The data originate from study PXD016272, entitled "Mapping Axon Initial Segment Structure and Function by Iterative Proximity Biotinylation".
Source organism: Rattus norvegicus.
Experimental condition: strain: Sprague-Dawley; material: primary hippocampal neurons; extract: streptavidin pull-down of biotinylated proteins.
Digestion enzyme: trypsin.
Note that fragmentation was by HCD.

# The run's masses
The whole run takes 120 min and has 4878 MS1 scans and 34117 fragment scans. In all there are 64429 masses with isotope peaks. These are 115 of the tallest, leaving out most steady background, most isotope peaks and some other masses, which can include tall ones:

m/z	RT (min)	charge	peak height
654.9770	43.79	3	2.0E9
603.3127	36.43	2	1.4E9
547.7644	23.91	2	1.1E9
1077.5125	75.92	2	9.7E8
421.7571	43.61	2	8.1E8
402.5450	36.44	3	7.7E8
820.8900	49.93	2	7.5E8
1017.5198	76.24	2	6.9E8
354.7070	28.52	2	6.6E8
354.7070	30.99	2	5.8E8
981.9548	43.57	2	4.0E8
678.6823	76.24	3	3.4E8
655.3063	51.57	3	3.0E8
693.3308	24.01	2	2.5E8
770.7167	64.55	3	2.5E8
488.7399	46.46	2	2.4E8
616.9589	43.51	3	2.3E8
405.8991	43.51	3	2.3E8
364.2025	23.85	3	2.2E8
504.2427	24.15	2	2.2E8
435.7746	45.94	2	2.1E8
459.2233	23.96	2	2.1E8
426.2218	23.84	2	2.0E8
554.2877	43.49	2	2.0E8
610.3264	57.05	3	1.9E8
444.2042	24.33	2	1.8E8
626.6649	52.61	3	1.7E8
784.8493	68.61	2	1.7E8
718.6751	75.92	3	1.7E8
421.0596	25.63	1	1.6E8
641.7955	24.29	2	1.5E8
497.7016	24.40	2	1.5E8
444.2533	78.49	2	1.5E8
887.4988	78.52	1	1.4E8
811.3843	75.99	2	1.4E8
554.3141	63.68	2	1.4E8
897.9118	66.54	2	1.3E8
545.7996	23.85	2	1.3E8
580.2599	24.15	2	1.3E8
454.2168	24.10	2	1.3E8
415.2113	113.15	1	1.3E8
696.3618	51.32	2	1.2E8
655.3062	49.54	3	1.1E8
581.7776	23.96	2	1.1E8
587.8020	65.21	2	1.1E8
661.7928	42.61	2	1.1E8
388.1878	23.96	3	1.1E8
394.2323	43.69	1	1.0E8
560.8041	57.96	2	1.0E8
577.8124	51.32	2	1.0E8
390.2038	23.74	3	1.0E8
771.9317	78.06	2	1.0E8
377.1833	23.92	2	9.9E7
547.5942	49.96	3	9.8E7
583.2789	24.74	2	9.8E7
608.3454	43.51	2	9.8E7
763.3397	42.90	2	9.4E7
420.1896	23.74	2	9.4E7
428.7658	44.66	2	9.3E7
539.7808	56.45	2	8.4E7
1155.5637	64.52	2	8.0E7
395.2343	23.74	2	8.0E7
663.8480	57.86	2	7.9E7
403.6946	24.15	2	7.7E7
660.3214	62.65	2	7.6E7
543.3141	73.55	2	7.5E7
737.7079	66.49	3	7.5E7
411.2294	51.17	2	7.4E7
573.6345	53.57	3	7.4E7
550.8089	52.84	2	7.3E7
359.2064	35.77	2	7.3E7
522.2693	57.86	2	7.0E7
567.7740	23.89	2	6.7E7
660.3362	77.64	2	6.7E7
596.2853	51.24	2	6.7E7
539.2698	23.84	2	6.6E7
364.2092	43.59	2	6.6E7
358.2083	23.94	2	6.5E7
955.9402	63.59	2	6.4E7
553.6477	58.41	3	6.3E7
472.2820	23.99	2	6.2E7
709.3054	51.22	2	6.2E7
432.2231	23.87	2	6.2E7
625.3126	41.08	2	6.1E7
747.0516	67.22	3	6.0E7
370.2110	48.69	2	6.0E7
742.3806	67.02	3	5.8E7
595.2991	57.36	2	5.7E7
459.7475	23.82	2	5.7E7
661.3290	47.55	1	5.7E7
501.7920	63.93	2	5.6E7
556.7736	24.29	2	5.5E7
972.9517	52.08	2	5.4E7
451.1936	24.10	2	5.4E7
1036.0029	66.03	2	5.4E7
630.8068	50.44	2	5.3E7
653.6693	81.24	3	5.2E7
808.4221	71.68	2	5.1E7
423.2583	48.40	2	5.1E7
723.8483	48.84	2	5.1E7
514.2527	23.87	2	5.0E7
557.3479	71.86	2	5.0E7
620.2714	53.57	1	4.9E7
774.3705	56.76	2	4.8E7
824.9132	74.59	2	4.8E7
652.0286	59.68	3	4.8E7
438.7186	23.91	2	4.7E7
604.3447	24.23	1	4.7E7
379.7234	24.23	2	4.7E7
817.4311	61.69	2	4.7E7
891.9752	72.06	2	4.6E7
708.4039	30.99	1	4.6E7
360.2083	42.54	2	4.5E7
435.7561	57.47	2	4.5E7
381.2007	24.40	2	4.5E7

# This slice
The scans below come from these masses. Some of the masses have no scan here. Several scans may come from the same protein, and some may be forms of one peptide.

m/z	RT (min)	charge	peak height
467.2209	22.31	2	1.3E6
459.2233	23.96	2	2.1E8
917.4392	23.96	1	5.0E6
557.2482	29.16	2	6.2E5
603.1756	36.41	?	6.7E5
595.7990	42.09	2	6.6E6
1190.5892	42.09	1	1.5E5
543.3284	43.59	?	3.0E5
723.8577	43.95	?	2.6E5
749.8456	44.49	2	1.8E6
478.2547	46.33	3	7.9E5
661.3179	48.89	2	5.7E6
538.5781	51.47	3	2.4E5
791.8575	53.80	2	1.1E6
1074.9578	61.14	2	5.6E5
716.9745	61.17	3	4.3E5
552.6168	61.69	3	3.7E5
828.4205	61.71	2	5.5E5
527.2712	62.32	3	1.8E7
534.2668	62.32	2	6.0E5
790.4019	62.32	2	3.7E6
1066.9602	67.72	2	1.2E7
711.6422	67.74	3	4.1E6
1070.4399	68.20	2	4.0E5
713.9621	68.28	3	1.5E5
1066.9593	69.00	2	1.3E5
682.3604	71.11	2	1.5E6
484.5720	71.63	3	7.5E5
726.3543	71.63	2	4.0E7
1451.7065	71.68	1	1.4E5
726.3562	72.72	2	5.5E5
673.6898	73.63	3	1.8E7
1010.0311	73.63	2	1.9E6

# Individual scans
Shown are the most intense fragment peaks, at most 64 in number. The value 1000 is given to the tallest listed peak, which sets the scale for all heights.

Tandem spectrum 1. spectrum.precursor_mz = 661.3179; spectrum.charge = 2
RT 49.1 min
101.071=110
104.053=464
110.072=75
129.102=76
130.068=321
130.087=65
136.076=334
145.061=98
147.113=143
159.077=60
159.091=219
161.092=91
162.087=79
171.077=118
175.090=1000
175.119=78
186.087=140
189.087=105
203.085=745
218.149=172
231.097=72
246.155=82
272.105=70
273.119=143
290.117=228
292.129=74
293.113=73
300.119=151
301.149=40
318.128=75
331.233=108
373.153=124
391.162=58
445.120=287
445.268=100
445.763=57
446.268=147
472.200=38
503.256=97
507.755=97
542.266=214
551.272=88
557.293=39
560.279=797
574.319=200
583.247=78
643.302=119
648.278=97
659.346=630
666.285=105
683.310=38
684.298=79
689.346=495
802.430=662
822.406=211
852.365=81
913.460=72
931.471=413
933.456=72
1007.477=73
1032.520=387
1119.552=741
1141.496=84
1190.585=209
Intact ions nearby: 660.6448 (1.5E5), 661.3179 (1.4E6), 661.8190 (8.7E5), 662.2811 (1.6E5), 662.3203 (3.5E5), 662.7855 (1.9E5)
What each peak is: 101.071 Q immonium; 104.053 M immonium; 129.102 y1-H2O+; 130.087 y1-NH3+; 147.113 y1+; 159.077 int AS; 161.092 int ST-CO; 171.077 int ST-H2O; 175.090 a2+; 189.087 int ST; 203.085 b2+; 218.149 y2+; 231.097 int TE; 272.105 b3-H2O+; 290.117 b3+; 300.119 int STE-H2O; 318.128 int STE; 331.233 y3+; 373.153 b4-H2O+; 391.162 b4+; 472.200 int LDQD; 507.755 y9-H2O++; 551.272 y10-H2O++; 557.293 y5-NH3+; 560.279 y10++; 574.319 y5+; 689.346 y6+; 802.430 y7+; 913.460 y8-H2O+; 931.471 y8+; 1032.520 y9+; 1119.552 y10+; 1190.585 y11+
Leading candidate: MASTELDQDLAK - 99%

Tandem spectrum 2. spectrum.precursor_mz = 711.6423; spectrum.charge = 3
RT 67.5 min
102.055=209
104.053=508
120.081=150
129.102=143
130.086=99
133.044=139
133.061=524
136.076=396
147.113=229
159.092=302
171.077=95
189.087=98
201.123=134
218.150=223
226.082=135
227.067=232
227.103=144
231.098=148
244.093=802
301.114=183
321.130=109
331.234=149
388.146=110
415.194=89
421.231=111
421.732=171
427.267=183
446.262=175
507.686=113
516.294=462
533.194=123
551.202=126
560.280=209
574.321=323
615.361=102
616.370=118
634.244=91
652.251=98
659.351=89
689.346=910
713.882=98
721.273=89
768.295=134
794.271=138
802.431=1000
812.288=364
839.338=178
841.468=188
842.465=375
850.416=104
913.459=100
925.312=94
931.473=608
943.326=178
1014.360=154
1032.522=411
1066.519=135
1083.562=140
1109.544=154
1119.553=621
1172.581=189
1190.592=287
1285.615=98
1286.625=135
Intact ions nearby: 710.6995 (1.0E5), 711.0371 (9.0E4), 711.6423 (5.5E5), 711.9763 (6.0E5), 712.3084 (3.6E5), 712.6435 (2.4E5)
Compared with scan 1, the neutral mass is about 811.28 Da heavier. The peaks in common include scan 1's y5+, y6+, y7+, y8+, y9+, y10+, y10++ and y11+. Shifted by that mass: that scan's b2+ to 1014.360 (b9+ here).
What each peak is: 102.055 E immonium; 104.053 M immonium; 129.102 y1-H2O+; 130.086 y1-NH3+; 133.044 C(cam) immonium; 136.076 Y immonium; 147.113 y1+; 171.077 int ST-H2O; 189.087 int ST; 201.123 y2-NH3+; 218.150 y2+; 226.082 b2-H2O+; 227.067 b2-NH3+; 231.098 int TE; 244.093 b2+; 301.114 b3+; 331.234 y3+; 388.146 b4+; 446.262 y4+; 533.194 b5-H2O+; 560.280 y10++; 574.321 y5+; 634.244 b6-H2O+; 652.251 b6+; 689.346 y6+; 794.271 b7-H2O+; 802.431 y7+; 812.288 b7+; 913.459 y8-H2O+; 925.312 b8-H2O+; 931.473 y8+; 943.326 b8+; 1014.360 b9+; 1032.522 y9+; 1119.553 y10+; 1172.581 y11-H2O+; 1190.592 y11+
Leading candidate: DQGSYTC(+57.02)MASTELDQDLAK - 99%

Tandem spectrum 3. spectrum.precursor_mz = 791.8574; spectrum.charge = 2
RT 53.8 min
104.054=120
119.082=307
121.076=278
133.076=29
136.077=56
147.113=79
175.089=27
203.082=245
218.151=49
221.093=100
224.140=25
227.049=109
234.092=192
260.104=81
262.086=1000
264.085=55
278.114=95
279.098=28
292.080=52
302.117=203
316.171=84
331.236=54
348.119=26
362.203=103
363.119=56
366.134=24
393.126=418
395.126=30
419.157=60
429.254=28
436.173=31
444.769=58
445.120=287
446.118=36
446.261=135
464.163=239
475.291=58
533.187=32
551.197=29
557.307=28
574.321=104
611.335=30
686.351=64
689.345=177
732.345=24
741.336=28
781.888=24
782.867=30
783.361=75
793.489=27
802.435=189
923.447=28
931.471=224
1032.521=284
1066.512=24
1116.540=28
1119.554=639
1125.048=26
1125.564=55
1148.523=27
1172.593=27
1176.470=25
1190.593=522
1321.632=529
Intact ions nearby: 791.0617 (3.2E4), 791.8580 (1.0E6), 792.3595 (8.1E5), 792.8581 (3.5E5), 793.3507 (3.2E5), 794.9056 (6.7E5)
Against scan 1, this peptide measures about 261.08 Da heavier. The peaks in common include scan 1's y3+, y5+, y6+, y7+, y8+, y9+, y10+ and y11+. Shifted by that mass: scan 1's b2+ to 464.163 (b4+ here), b3+ to 551.197 (b5+ here).
What each peak is: 104.054 M immonium; 147.113 y1+; 218.151 y2+; 234.092 a2+; 262.086 b2+; 264.085 int C(+57.02)M-CO; 292.080 int C(+57.02)M; 331.236 y3+; 393.126 b3+; 436.173 a4+; 446.261 y4+; 464.163 b4+; 533.187 b5-H2O+; 551.197 b5+; 574.321 y5+; 689.345 y6+; 741.336 y13++; 802.435 y7+; 931.471 y8+; 1032.521 y9+; 1119.554 y10+; 1190.593 y11+; 1321.632 y12+
Leading candidate: TC(+57.02)MASTELDQDLAK - 99%

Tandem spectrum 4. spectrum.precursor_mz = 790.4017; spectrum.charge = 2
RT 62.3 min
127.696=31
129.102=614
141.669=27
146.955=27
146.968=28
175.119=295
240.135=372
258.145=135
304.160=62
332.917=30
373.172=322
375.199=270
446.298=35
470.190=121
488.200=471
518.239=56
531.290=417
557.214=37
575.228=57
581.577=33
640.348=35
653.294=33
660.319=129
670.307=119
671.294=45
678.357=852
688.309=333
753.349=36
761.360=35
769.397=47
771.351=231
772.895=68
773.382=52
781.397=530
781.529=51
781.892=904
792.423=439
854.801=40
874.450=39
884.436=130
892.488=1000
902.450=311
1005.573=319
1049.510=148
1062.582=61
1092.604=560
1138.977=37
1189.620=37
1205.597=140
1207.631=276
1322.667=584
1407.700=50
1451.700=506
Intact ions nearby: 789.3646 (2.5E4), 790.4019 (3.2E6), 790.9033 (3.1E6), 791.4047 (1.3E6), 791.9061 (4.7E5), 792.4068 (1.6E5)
What each peak is: 175.119 y1+; 240.135 b2-H2O+; 258.145 b2+; 304.160 y2+; 373.172 b3+; 375.199 y3+; 470.190 b4-H2O+; 488.200 b4+; 531.290 y5+; 557.214 b5-H2O+; 575.228 b5+; 660.319 a6+; 670.307 b6-H2O+; 671.294 b6-NH3+; 678.357 y6+; 688.309 b6+; 771.351 b7-H2O+; 781.397 p-H2O++; 781.892 p-NH3++; 874.450 a8+; 884.436 b8-H2O+; 892.488 y8+; 902.450 b8+; 1005.573 y9+; 1049.510 b9+; 1092.604 y10+; 1189.620 y11-H2O+; 1205.597 b11+; 1207.631 y11+; 1322.667 y12+; 1451.700 y13+
Leading candidate: KEDDSLTIFGVAER - 99%

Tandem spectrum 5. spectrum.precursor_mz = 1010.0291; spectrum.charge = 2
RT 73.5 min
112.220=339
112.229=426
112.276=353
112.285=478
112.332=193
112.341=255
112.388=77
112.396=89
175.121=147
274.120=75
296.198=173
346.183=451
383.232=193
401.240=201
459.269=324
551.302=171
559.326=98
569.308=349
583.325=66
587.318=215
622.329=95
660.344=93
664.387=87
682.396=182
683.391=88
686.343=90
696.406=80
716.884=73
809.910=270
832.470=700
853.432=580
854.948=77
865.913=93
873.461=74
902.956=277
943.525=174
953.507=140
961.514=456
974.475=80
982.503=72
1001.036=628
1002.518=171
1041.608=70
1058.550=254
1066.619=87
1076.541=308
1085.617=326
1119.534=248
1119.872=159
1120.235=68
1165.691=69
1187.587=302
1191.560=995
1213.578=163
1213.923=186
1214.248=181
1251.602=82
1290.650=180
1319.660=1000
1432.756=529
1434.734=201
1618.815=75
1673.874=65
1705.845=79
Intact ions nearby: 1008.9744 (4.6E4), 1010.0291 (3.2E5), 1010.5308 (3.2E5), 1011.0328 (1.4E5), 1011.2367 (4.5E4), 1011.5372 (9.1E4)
What each peak is: 175.121 y1+; 274.120 int SW; 296.198 b3-H2O+; 346.183 y3+; 383.232 b4-H2O+; 401.240 b4+; 459.269 y4+; 559.326 a5+; 569.308 b5-H2O+; 587.318 b5+; 622.329 y5+; 660.344 y11++; 682.396 b6-H2O+; 716.884 y12++; 809.910 y13++; 832.470 y7+; 853.432 y14++; 902.956 y15++; 943.525 b8+; 953.507 y16++; 961.514 y8+; 1001.036 p-H2O++; 1058.550 b9+; 1076.541 y9+; 1187.587 b10+; 1191.560 y10+; 1319.660 y11+; 1432.756 y12+; 1618.815 y13+; 1673.874 b14+; 1705.845 y14+
Leading candidate: LTVSWLKDDEPLYIGNR - 99%

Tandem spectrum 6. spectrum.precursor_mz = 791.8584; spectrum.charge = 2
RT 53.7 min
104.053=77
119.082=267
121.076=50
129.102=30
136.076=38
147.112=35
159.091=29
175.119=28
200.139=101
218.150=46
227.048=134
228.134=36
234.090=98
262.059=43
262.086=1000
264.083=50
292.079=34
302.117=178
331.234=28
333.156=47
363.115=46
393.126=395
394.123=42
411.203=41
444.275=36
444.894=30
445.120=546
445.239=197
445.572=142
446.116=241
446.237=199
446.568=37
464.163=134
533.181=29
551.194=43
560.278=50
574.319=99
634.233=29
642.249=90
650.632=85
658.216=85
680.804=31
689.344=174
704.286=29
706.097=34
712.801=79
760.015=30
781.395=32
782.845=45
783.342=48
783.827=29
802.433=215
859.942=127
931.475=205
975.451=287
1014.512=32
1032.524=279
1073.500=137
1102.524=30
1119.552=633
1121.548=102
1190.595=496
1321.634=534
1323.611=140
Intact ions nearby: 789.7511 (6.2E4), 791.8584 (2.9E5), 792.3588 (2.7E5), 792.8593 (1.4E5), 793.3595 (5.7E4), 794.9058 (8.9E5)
The same precursor as scan 3 and at about the same time. Shared peaks include that scan's y5+, y6+, y7+, y8+, y9+, y10+, y11+ and y12+.
What each peak is: 104.053 M immonium; 129.102 y1-H2O+; 147.112 y1+; 200.139 y2-H2O+; 218.150 y2+; 234.090 a2+; 262.086 b2+; 264.083 int C(+57.02)M-CO; 292.079 int C(+57.02)M; 331.234 y3+; 363.115 int C(+57.02)MA; 393.126 b3+; 464.163 b4+; 533.181 b5-H2O+; 551.194 b5+; 560.278 y10++; 574.319 y5+; 634.233 b6-H2O+; 689.344 y6+; 782.845 p-H2O++; 783.342 p-NH3++; 802.433 y7+; 931.475 y8+; 1014.512 y9-H2O+; 1032.524 y9+; 1102.524 y10-NH3+; 1119.552 y10+; 1190.595 y11+; 1321.634 y12+
Leading candidate: TC(+57.02)MASTELDQDLAK - 99%

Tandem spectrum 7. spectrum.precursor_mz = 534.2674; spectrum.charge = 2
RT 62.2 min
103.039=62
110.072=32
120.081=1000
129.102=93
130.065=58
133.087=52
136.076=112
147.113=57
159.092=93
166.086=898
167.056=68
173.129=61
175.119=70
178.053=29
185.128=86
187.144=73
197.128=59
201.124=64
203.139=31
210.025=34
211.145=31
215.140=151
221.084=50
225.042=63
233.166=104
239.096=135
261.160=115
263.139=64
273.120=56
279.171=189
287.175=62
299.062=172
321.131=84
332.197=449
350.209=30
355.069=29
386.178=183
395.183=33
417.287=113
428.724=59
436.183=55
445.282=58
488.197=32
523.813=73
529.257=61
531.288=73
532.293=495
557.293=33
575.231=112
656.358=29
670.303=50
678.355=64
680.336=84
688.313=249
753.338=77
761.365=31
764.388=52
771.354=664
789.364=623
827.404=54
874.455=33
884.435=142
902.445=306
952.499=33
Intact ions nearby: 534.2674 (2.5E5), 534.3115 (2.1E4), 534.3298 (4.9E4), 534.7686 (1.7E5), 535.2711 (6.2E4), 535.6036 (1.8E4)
Compared with scan 4, the neutral mass is about 512.27 Da lighter. The two peak together, so the shorter may have broken off the longer in the ion source. Recurring here: that scan's b4+, b5+, b6+ and b8+. Shifted by that mass: scan 4's y6+ to 166.086 (y1+ here).
What each peak is: 120.081 F immonium; 166.086 y1+; 173.129 int SL-CO; 187.144 int LT-CO; 197.128 int LT-H2O; 201.124 int SL; 215.140 int LT; 261.160 y2-H2O+; 279.171 y2+; 386.178 b7-H2O++; 395.183 b7++; 488.197 b4+; 575.231 b5+; 670.303 b6-H2O+; 688.313 b6+; 761.365 a7+; 771.354 b7-H2O+; 789.364 b7+; 874.455 a8+; 884.435 b8-H2O+; 902.445 b8+
Leading candidate: KEDDSLTIF - 99%

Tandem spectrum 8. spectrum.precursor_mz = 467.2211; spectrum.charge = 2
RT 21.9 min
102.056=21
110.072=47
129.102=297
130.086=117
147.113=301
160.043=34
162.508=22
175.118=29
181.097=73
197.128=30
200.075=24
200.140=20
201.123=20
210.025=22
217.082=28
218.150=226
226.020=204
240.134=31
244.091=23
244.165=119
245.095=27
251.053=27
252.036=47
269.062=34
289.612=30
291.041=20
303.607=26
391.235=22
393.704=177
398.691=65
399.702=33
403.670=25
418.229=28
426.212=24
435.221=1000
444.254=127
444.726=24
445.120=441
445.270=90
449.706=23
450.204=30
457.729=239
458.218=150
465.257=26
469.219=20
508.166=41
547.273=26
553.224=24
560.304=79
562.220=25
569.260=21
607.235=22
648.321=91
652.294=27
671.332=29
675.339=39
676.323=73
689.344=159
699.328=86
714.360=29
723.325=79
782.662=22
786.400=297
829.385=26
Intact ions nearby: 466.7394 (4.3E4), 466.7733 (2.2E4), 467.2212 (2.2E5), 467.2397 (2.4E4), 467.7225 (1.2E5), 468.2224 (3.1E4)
What each peak is: 102.056 E immonium; 129.102 y1-H2O+; 130.086 y1-NH3+; 147.113 y1+; 181.097 b2-CH4SO+; 200.140 y2-H2O+; 201.123 y2-NH3+; 218.150 y2+; 245.095 b2+; 393.704 y7++; 435.221 p-CH4SO++; 445.270 y4+; 458.218 p-H2O++; 553.224 b5-CH4SO+; 560.304 y5+; 569.260 int PEDQV; 652.294 b6-CH4SO+; 671.332 y6-H2O+; 689.344 y6+; 786.400 y7+
Leading candidate: M(+15.99)PEDQVAK - 99%

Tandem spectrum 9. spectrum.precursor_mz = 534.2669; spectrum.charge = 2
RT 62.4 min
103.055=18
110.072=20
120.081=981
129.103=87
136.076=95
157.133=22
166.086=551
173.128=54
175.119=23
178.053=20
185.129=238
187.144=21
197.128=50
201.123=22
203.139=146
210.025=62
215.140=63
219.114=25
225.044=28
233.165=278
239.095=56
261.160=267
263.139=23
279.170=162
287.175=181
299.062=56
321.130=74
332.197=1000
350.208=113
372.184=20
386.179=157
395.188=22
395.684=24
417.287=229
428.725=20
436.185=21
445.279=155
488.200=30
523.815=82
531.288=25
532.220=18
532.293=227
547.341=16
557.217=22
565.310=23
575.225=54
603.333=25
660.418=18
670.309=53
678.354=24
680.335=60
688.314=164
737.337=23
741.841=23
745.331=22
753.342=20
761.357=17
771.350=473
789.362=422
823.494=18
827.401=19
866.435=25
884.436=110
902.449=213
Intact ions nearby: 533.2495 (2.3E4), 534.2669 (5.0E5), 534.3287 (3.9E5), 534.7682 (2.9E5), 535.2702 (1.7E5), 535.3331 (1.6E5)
The same precursor as scan 7 and at about the same time. Recurring here: scan 7's b4+, b5+, b6+, b7+, b7++, b8+, y1+ and y2+.
What each peak is: 120.081 F immonium; 166.086 y1+; 173.128 int SL-CO; 187.144 int LT-CO; 197.128 int LT-H2O; 201.123 int SL; 215.140 int LT; 261.160 y2-H2O+; 279.170 y2+; 386.179 b7-H2O++; 395.188 b7++; 488.200 b4+; 557.217 b5-H2O+; 575.225 b5+; 670.309 b6-H2O+; 688.314 b6+; 771.350 b7-H2O+; 789.362 b7+; 884.436 b8-H2O+; 902.449 b8+
Leading candidate: KEDDSLTIF - 99%

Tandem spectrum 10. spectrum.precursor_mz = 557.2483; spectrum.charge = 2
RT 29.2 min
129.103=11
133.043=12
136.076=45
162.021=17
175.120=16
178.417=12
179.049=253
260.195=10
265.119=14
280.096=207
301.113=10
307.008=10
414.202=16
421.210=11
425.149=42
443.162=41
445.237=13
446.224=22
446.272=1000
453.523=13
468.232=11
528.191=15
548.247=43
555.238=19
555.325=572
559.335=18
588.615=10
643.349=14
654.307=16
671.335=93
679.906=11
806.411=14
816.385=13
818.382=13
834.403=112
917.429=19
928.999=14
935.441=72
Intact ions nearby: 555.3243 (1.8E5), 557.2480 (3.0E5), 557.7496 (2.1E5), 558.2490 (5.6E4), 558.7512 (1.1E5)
What each peak is: 133.043 C(cam) immonium; 136.076 Y immonium; 179.049 y1+; 280.096 y2+; 301.113 int DQG; 425.149 y3-H2O+; 443.162 y3+; 468.232 b8++; 548.247 p-H2O++; 654.307 b6-NH3+; 671.335 b6+; 816.385 b7-H2O+; 834.403 b7+; 917.429 b8-H2O+; 935.441 b8+
Leading candidate: KEDQGIYTC(+57.02) - 65%

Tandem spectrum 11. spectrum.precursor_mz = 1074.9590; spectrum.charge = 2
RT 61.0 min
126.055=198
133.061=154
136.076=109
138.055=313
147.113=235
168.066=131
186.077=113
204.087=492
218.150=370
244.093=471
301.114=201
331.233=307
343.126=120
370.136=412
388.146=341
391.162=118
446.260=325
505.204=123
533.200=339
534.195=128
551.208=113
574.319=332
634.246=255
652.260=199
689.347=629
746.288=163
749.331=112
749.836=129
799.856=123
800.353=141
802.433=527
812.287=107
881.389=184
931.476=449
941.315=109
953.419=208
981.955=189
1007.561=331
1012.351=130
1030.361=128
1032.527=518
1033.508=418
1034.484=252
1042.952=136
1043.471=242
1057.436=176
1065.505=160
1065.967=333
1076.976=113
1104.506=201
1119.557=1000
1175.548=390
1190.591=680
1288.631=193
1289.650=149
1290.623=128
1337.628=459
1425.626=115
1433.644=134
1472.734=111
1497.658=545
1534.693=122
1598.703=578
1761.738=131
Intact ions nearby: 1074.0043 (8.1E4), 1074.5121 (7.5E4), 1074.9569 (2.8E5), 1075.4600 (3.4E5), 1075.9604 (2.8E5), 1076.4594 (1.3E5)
Compared with scan 2, the neutral mass is about 16.00 Da heavier. Recurring here: scan 2's y4+, y5+, y6+, y7+, y8+, y9+, y10+ and y11+. Moved by the same mass: that scan's b9+ to 1030.361.
What each peak is: 136.076 Y immonium; 147.113 y1+; 218.150 y2+; 244.093 b2+; 301.114 b3+; 331.233 y3+; 370.136 b4-H2O+; 388.146 b4+; 446.260 y4+; 533.200 b5-H2O+; 551.208 b5+; 574.319 y5+; 634.246 b6-H2O+; 652.260 b6+; 689.347 y6+; 749.331 y13++; 749.836 y13++ iso1; 799.856 y14++; 800.353 y14++ iso1; 802.433 y7+; 812.287 b7+; 881.389 y15++; 931.476 y8+; 941.315 b8-H2O+; 953.419 y17++; 1012.351 b9-H2O+; 1030.361 b9+; 1032.527 y9+; 1042.952 p-CH4SO++; 1119.557 y10+; 1190.591 y11+; 1337.628 y12+; 1497.658 y13+; 1598.703 y14+
Leading candidate: DQGSYTC(+57.02)M(+15.99)ASTELDQDLAK - 99%

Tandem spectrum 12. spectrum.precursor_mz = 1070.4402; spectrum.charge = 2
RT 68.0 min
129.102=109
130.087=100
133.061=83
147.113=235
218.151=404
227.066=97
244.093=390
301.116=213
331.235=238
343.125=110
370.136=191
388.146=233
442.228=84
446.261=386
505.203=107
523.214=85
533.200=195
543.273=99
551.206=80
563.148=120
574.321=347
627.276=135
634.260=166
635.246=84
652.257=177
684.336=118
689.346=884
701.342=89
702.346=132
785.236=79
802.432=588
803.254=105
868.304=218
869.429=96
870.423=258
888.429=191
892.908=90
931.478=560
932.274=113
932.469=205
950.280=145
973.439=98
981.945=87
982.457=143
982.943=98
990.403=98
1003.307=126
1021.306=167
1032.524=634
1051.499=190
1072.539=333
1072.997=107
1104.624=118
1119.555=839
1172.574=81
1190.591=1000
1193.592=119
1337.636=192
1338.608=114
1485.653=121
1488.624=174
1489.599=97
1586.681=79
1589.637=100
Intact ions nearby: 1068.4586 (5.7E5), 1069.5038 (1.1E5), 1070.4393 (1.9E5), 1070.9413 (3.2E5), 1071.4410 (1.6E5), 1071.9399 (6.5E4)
Against scan 11, the neutral mass is about 9.04 Da lighter. Recurring here: that scan's y5+, y6+, y7+, y8+, y9+, y10+, y11+ and y12+. Moved by the same mass: that scan's b7+ to 803.254, y13+ to 1488.624.
What each peak is: 129.102 y1-H2O+; 130.087 y1-NH3+; 147.113 y1+; 218.151 y2+; 227.066 b2-NH3+; 244.093 b2+; 301.116 b3+; 331.235 y3+; 370.136 b4-H2O+; 388.146 b4+; 446.261 y4+; 523.214 a5+; 533.200 b5-H2O+; 551.206 b5+; 563.148 int YTC(+47.98)M(+15.99); 574.321 y5+; 652.257 b6+; 689.346 y6+; 785.236 b7-H2O+; 802.432 y7+; 803.254 b7+; 931.478 y8+; 932.274 b8-H2O+; 950.280 b8+; 1003.307 b9-H2O+; 1032.524 y9+; 1119.555 y10+; 1172.574 y11-H2O+; 1190.591 y11+; 1337.636 y12+; 1488.624 y13+
Leading candidate: DQGSYTC(+47.98)M(+15.99)ASTELDQDLAK - 90%

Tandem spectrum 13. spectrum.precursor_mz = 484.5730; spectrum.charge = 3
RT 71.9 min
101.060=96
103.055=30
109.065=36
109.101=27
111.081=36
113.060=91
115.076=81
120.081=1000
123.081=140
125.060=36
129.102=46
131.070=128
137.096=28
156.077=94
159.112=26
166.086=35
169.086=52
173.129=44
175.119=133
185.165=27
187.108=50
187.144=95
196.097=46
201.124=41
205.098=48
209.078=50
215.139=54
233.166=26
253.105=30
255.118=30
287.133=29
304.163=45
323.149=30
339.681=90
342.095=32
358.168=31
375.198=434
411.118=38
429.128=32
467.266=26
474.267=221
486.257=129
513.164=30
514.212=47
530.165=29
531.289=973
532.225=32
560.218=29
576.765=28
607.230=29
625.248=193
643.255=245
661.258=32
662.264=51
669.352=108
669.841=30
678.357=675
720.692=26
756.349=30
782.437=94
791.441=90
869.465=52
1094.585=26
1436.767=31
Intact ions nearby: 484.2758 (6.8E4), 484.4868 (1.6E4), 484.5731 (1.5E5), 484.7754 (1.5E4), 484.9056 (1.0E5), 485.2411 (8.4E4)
Relative to scan 4, the neutral mass is about 128.09 Da lighter. Recurring here: scan 4's y1+, y2+, y3+, y5+ and y6+. Moved by the same mass: that scan's b6+ to 560.218 (b5+ here).
What each peak is: 120.081 F immonium; 173.129 int SL-CO; 175.119 y1+; 187.144 int LT-CO; 201.124 int SL; 205.098 int FG; 215.139 int LT; 287.133 y2-NH3+; 304.163 y2+; 339.681 y6++; 342.095 b3-H2O+; 358.168 y3-NH3+; 375.198 y3+; 429.128 b4-H2O+; 474.267 y4+; 531.289 y5+; 532.225 a5+; 560.218 b5+; 643.255 b6-H2O+; 678.357 y6+; 791.441 y7+
Leading candidate: EDDSLTIFGVAER - 99%

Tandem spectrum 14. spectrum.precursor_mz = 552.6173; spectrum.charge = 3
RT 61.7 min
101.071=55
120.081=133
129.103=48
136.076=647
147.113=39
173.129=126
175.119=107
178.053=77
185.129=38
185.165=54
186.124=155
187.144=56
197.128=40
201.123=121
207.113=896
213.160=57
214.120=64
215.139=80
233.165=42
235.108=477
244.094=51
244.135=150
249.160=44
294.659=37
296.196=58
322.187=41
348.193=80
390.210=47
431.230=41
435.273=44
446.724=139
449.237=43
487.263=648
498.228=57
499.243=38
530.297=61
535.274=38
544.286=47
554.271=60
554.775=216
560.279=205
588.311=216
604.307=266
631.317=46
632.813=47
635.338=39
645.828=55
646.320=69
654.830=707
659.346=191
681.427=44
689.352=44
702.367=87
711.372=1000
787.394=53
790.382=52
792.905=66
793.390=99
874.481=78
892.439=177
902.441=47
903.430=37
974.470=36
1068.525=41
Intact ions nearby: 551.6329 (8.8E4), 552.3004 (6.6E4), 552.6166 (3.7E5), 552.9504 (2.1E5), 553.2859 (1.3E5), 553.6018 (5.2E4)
What each peak is: 101.071 Q immonium; 136.076 Y immonium; 173.129 int TV-CO; 175.119 y1+; 185.129 int LA; 185.165 int VL-CO; 187.144 int LT-CO; 197.128 int LT-H2O; 201.123 int TV; 207.113 a2+; 213.160 int VL; 215.139 int LT; 235.108 b2+; 244.135 y4++; 294.659 y5++; 348.193 b3+; 390.210 y3+; 431.230 b4-H2O+; 449.237 b4+; 487.263 y4+; 498.228 y9++; 530.297 b5-H2O+; 554.775 y10++; 588.311 y5+; 604.307 y11++; 645.828 y12-H2O++; 646.320 y12-NH3++; 654.830 y12++; 659.346 y6+; 702.367 y13-H2O++; 711.372 y13++; 792.905 y14++; 1068.525 b10+
Leading candidate: AYLTVLADQATPTNR plus a sodium ion in place of a proton (+21.982 Da), site not determined - 90%

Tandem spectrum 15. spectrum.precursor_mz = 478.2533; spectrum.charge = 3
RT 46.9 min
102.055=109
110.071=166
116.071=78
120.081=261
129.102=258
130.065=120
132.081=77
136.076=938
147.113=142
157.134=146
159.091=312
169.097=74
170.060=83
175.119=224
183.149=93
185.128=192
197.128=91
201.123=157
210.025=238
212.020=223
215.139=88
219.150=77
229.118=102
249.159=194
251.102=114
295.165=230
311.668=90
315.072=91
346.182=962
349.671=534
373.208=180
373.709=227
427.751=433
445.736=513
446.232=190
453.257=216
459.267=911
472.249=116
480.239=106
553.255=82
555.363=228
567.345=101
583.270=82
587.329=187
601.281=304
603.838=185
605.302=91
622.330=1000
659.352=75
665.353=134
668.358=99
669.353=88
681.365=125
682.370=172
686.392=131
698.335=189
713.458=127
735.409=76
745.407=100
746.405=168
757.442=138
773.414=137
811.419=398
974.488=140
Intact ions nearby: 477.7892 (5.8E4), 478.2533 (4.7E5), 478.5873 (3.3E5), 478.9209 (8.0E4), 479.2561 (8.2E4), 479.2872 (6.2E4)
Against scan 5, the neutral mass is about 586.31 Da lighter. The peaks in common include scan 5's y1+, y3+, y4+ and y5+. Moved by the same mass: scan 5's b10+ to 601.281 (b5+ here).
What each peak is: 102.055 E immonium; 136.076 Y immonium; 175.119 y1+; 311.668 y5++; 346.182 y3+; 349.671 b6++; 459.267 y4+; 583.270 b5-H2O+; 601.281 b5+; 605.302 y5-NH3+; 622.330 y5+; 698.335 b6+; 735.409 y6+; 811.419 b7+; 974.488 b8+
Leading candidate: LKDDEPLYIGNR - 99%

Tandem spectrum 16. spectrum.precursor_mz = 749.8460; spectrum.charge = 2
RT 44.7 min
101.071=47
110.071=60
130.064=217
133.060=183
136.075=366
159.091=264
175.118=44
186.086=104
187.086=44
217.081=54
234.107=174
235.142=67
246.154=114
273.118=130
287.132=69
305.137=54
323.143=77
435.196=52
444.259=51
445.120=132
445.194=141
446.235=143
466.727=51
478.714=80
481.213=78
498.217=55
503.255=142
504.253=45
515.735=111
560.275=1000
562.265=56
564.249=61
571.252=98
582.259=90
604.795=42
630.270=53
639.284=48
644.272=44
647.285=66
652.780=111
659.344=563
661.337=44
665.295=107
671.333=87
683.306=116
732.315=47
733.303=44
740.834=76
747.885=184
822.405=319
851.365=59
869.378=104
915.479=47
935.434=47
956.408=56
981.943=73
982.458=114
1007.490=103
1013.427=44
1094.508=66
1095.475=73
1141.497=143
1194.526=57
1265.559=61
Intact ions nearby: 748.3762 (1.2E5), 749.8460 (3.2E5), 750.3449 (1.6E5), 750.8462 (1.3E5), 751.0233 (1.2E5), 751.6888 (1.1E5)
What each peak is: 101.071 Q immonium; 133.060 y1+; 136.075 Y immonium; 217.081 y2-NH3+; 234.107 y2+; 287.132 y3-H2O+; 564.249 y5+; 647.285 y6-H2O+; 665.295 y6+; 671.333 b6+; 740.834 p-H2O++; 935.434 b8+; 1095.475 b9+; 1194.526 b10+; 1265.559 b11+
Leading candidate: KEDQGIYTC(+57.02)VATN - 99%

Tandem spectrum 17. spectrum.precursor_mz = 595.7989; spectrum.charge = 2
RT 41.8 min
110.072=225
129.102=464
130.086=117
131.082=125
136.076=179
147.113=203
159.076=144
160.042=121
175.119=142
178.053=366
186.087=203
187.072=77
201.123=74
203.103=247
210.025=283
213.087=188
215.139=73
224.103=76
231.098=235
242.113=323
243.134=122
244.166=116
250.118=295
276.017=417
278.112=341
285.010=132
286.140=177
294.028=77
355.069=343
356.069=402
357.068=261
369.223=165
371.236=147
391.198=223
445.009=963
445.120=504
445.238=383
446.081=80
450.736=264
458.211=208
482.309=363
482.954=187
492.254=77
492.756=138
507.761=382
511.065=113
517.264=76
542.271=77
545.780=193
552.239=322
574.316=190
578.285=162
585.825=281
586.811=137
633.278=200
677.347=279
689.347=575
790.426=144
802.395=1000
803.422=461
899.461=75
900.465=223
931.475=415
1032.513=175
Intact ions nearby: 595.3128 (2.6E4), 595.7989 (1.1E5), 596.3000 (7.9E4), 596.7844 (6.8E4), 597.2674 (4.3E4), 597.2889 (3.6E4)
Relative to scan 1, the neutral mass is about 131.04 Da lighter. Shared peaks include that scan's y1+, y5+, y6+, y8+ and y9+. Moved by the same mass: scan 1's b3+ to 159.076 (b2+ here).
What each peak is: 129.102 y1-H2O+; 130.086 y1-NH3+; 131.082 a2+; 147.113 y1+; 159.076 b2+; 201.123 y2-NH3+; 242.113 b3-H2O+; 507.761 y9-H2O++; 574.316 y5+; 689.347 y6+; 931.475 y8+; 1032.513 y9+
Leading candidate: ASTELDQDLAK - 99%

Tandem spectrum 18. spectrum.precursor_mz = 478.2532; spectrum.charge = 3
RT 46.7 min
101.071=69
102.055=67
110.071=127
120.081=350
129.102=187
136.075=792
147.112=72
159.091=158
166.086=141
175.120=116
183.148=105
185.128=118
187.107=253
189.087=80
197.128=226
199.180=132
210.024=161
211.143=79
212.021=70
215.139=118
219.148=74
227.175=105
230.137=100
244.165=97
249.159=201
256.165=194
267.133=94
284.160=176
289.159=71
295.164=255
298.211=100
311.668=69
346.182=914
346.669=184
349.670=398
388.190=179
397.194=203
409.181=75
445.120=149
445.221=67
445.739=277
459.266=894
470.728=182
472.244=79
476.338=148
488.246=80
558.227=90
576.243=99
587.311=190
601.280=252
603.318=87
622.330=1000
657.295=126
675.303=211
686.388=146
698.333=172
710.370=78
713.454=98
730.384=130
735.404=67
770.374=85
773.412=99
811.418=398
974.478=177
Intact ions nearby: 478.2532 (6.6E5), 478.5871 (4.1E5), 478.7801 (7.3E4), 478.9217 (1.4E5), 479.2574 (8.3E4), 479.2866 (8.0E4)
The same precursor as scan 15 and at about the same time. Recurring here: that scan's b6++, b7+, b8+, y1+, y3+, y4+, y5+ and y5++.
What each peak is: 102.055 E immonium; 136.075 Y immonium; 175.120 y1+; 183.148 int PL-CO; 211.143 int PL; 230.137 y4++; 289.159 y2+; 311.668 y5++; 346.182 y3+; 349.670 b6++; 459.266 y4+; 601.280 b5+; 622.330 y5+; 698.333 b6+; 811.418 b7+; 974.478 b8+
Leading candidate: LKDDEPLYIGNR - 99%

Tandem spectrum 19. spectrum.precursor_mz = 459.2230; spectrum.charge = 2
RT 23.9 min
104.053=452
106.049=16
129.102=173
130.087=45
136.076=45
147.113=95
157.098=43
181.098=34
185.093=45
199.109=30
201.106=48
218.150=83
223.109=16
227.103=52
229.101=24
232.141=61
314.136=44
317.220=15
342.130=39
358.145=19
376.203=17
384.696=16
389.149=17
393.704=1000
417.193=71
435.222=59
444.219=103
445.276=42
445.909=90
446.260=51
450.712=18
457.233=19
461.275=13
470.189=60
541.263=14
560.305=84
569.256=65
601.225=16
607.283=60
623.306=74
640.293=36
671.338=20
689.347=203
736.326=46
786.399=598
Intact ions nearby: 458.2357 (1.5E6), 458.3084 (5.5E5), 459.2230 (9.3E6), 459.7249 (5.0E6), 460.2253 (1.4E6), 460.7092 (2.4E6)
Relative to scan 8, this peptide measures about 16.00 Da lighter. Recurring here: that scan's y1+, y2+, y4+, y5+, y6+, y7+ and y7++. Moved by the same mass: scan 8's b2+ to 229.101.
What each peak is: 104.053 M immonium; 129.102 y1-H2O+; 130.087 y1-NH3+; 147.113 y1+; 199.109 int PE-CO; 201.106 a2+; 218.150 y2+; 227.103 int PE; 229.101 b2+; 317.220 y3+; 342.130 int PED; 358.145 b3+; 384.696 y7-H2O++; 393.704 y7++; 445.276 y4+; 450.712 p-NH3++; 470.189 int PEDQ; 560.305 y5+; 569.256 int PEDQV; 601.225 b5+; 640.293 int PEDQVA; 671.338 y6-H2O+; 689.347 y6+; 786.399 y7+
Leading candidate: MPEDQVAK - 99%

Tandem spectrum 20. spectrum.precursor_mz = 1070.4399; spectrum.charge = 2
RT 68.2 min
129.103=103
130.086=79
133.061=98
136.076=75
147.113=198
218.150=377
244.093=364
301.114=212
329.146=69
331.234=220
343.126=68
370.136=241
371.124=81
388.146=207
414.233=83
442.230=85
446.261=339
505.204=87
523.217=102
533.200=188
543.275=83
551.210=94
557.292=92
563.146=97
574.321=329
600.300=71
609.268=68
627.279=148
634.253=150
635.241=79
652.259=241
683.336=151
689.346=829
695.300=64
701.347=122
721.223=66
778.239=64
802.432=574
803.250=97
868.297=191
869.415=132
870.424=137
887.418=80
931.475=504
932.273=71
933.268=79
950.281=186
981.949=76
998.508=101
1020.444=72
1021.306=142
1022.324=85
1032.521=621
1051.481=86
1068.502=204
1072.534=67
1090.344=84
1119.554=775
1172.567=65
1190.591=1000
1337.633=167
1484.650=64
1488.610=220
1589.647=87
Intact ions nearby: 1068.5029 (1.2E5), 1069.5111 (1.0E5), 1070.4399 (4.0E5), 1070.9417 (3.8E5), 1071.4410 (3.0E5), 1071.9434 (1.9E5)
The same precursor as scan 12 and at about the same time. Recurring here: scan 12's y6+, y7+, y8+, y9+, y10+, y11+, y12+ and y13+.
What each peak is: 129.103 y1-H2O+; 130.086 y1-NH3+; 136.076 Y immonium; 147.113 y1+; 218.150 y2+; 244.093 b2+; 301.114 b3+; 331.234 y3+; 370.136 b4-H2O+; 371.124 b4-NH3+; 388.146 b4+; 446.261 y4+; 523.217 a5+; 533.200 b5-H2O+; 551.210 b5+; 557.292 y5-NH3+; 563.146 int YTC(+47.98)M(+15.99); 574.321 y5+; 634.253 b6-H2O+; 652.259 b6+; 689.346 y6+; 802.432 y7+; 803.250 b7+; 931.475 y8+; 932.273 b8-H2O+; 933.268 b8-NH3+; 950.281 b8+; 1032.521 y9+; 1090.344 b10-H2O+; 1119.554 y10+; 1190.591 y11+; 1337.633 y12+; 1488.610 y13+
Leading candidate: DQGSYTC(+47.98)M(+15.99)ASTELDQDLAK - 90%

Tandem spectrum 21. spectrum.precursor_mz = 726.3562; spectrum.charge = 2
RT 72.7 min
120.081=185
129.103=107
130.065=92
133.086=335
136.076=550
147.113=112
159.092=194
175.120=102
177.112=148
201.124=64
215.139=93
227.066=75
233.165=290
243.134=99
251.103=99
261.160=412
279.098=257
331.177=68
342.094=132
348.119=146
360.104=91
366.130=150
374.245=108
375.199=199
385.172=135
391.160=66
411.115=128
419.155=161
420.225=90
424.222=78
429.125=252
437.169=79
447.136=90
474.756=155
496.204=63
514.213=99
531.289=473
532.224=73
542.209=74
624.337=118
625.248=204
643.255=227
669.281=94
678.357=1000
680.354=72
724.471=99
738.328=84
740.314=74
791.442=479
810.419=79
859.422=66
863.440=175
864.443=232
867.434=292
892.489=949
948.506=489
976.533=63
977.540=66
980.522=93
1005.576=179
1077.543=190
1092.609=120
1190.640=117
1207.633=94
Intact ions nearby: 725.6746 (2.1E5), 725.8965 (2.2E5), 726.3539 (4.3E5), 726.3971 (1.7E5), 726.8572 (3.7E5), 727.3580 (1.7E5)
Same neutral mass as scan 13, at another charge. The peaks in common include scan 13's y1+, y3+, y5+, y6+ and y7+.
What each peak is: 120.081 F immonium; 175.120 y1+; 201.124 int SL; 215.139 int LT; 227.066 b2-H2O+; 233.165 int IF-CO; 261.160 int IF; 342.094 b3-H2O+; 360.104 b3+; 375.199 y3+; 429.125 b4-H2O+; 447.136 b4+; 531.289 y5+; 542.209 b5-H2O+; 643.255 b6-H2O+; 678.357 y6+; 791.442 y7+; 892.489 y8+; 1005.576 y9+; 1092.609 y10+; 1207.633 y11+
Leading candidate: EDDSLTIFGVAER - 99%

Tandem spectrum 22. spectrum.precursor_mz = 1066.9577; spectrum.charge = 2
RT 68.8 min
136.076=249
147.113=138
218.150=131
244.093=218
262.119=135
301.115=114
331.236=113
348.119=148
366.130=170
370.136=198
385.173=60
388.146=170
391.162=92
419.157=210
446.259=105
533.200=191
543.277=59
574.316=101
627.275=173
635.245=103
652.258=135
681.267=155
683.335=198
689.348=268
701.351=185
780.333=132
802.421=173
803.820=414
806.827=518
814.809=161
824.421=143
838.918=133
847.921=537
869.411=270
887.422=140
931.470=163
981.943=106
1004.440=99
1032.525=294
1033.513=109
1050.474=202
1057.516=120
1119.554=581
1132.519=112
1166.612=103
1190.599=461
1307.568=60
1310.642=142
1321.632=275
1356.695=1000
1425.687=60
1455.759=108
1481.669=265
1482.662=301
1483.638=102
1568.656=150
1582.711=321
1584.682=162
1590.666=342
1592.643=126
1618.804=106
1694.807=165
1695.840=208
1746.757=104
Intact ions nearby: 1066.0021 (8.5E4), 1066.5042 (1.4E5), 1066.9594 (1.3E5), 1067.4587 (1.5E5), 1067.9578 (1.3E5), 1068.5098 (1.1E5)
The same neutral mass as scan 2, at another charge. The peaks in common include scan 2's y3+, y4+, y5+, y6+, y8+, y9+, y10+ and y11+.
What each peak is: 136.076 Y immonium; 147.113 y1+; 218.150 y2+; 244.093 b2+; 301.115 b3+; 331.236 y3+; 370.136 b4-H2O+; 388.146 b4+; 446.259 y4+; 533.200 b5-H2O+; 574.316 y5+; 652.258 b6+; 689.348 y6+; 931.470 y8+; 1032.525 y9+; 1119.554 y10+; 1190.599 y11+; 1321.632 y12+; 1481.669 y13+; 1482.662 y13+ iso1; 1582.711 y14+
Leading candidate: DQGSYTC(+57.02)MASTELDQDLAK - 99%

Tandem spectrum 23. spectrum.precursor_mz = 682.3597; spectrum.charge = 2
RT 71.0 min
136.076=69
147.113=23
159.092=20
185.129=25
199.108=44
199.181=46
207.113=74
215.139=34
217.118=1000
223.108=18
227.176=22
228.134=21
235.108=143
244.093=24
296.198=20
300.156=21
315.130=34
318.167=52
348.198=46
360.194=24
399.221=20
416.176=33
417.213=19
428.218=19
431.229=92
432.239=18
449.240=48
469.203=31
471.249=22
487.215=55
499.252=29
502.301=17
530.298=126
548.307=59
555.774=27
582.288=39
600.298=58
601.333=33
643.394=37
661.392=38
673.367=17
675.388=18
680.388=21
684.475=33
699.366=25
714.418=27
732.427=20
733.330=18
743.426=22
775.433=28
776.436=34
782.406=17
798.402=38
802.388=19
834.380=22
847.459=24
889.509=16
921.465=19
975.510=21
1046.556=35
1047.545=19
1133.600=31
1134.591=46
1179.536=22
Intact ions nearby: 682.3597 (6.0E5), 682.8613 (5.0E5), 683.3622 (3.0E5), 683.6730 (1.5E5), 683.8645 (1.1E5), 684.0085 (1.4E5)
Against scan 14, this peptide measures about 292.13 Da lighter. The peaks in common include that scan's b2+, b3+ and b4+.
What each peak is: 136.076 Y immonium; 185.129 int LA; 199.108 y2-H2O+; 207.113 a2+; 215.139 int LT; 217.118 y2+; 235.108 b2+; 244.093 int DQ; 300.156 y3-H2O+; 315.130 int ADQ; 318.167 y3+; 348.198 b3+; 399.221 int VLAD; 416.176 int DQAT; 428.218 int LADQ; 431.229 b4-H2O+; 449.240 b4+; 499.252 y5-H2O+; 530.298 b5-H2O+; 548.307 b5+; 643.394 b6-H2O+; 661.392 b6+; 714.418 b7-H2O+; 732.427 b7+; 798.402 y8-H2O+; 847.459 b8+; 975.510 b9+; 1046.556 b10+
Leading candidate: AYLTVLADQATPT - 99%

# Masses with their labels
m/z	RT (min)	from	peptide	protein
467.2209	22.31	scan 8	M(+15.99)PEDQVAK	Nfasc
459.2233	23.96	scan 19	MPEDQVAK	Nfasc
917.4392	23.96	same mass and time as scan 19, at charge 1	MPEDQVAK	Nfasc
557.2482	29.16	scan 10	KEDQGIYTC(+57.02) (uncertain)	Nfasc, if the peptide is right
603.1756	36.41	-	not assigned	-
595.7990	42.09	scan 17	ASTELDQDLAK	Nfasc
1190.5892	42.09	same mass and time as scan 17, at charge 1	ASTELDQDLAK	Nfasc
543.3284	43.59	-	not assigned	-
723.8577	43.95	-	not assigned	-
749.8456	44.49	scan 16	KEDQGIYTC(+57.02)VATN	Nfasc
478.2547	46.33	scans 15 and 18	LKDDEPLYIGNR	Nfasc
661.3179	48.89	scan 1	MASTELDQDLAK	Nfasc
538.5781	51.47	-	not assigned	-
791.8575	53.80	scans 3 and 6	TC(+57.02)MASTELDQDLAK	Nfasc
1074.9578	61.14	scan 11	DQGSYTC(+57.02)M(+15.99)ASTELDQDLAK	Nfasc
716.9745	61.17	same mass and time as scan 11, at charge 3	DQGSYTC(+57.02)M(+15.99)ASTELDQDLAK	Nfasc
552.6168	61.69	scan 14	AYLTVLADQATPTNR + a sodium ion in place of a proton (+21.982 Da) (site open)	Nfasc
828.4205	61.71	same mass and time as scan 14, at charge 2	AYLTVLADQATPTNR plus a sodium ion in place of a proton (+21.982 Da), site not determined	Nfasc
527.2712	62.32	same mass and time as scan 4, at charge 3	KEDDSLTIFGVAER	Nfasc
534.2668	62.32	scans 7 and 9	KEDDSLTIF	Nfasc
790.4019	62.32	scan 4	KEDDSLTIFGVAER	Nfasc
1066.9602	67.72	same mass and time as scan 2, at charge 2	DQGSYTC(+57.02)MASTELDQDLAK	Nfasc
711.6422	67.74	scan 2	DQGSYTC(+57.02)MASTELDQDLAK	Nfasc
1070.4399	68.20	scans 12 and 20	DQGSYTC(+47.98)M(+15.99)ASTELDQDLAK	Nfasc
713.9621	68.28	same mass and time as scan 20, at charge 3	DQGSYTC(+47.98)M(+15.99)ASTELDQDLAK	Nfasc
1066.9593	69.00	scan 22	DQGSYTC(+57.02)MASTELDQDLAK	Nfasc
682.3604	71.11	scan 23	AYLTVLADQATPT	Nfasc
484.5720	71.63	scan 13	EDDSLTIFGVAER	Nfasc
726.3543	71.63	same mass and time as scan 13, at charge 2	EDDSLTIFGVAER	Nfasc
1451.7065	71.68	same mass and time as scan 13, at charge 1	EDDSLTIFGVAER	Nfasc
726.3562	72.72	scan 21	EDDSLTIFGVAER	Nfasc
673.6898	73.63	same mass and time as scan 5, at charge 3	LTVSWLKDDEPLYIGNR	Nfasc
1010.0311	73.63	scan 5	LTVSWLKDDEPLYIGNR	Nfasc

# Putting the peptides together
- Scans 1, 2, 3, 4, 5, 6, 7, 8, 9, 11, 12, 13, 14, 15, 16, 17, 18, 19, 20, 21, 22 and 23: 13 peptides of Neurofascin (Nfasc, P97685). These scans cover residues 493-505, 527-534, 553-569 and 572-619 of its 1240 residues. Scan 10 may belong here too.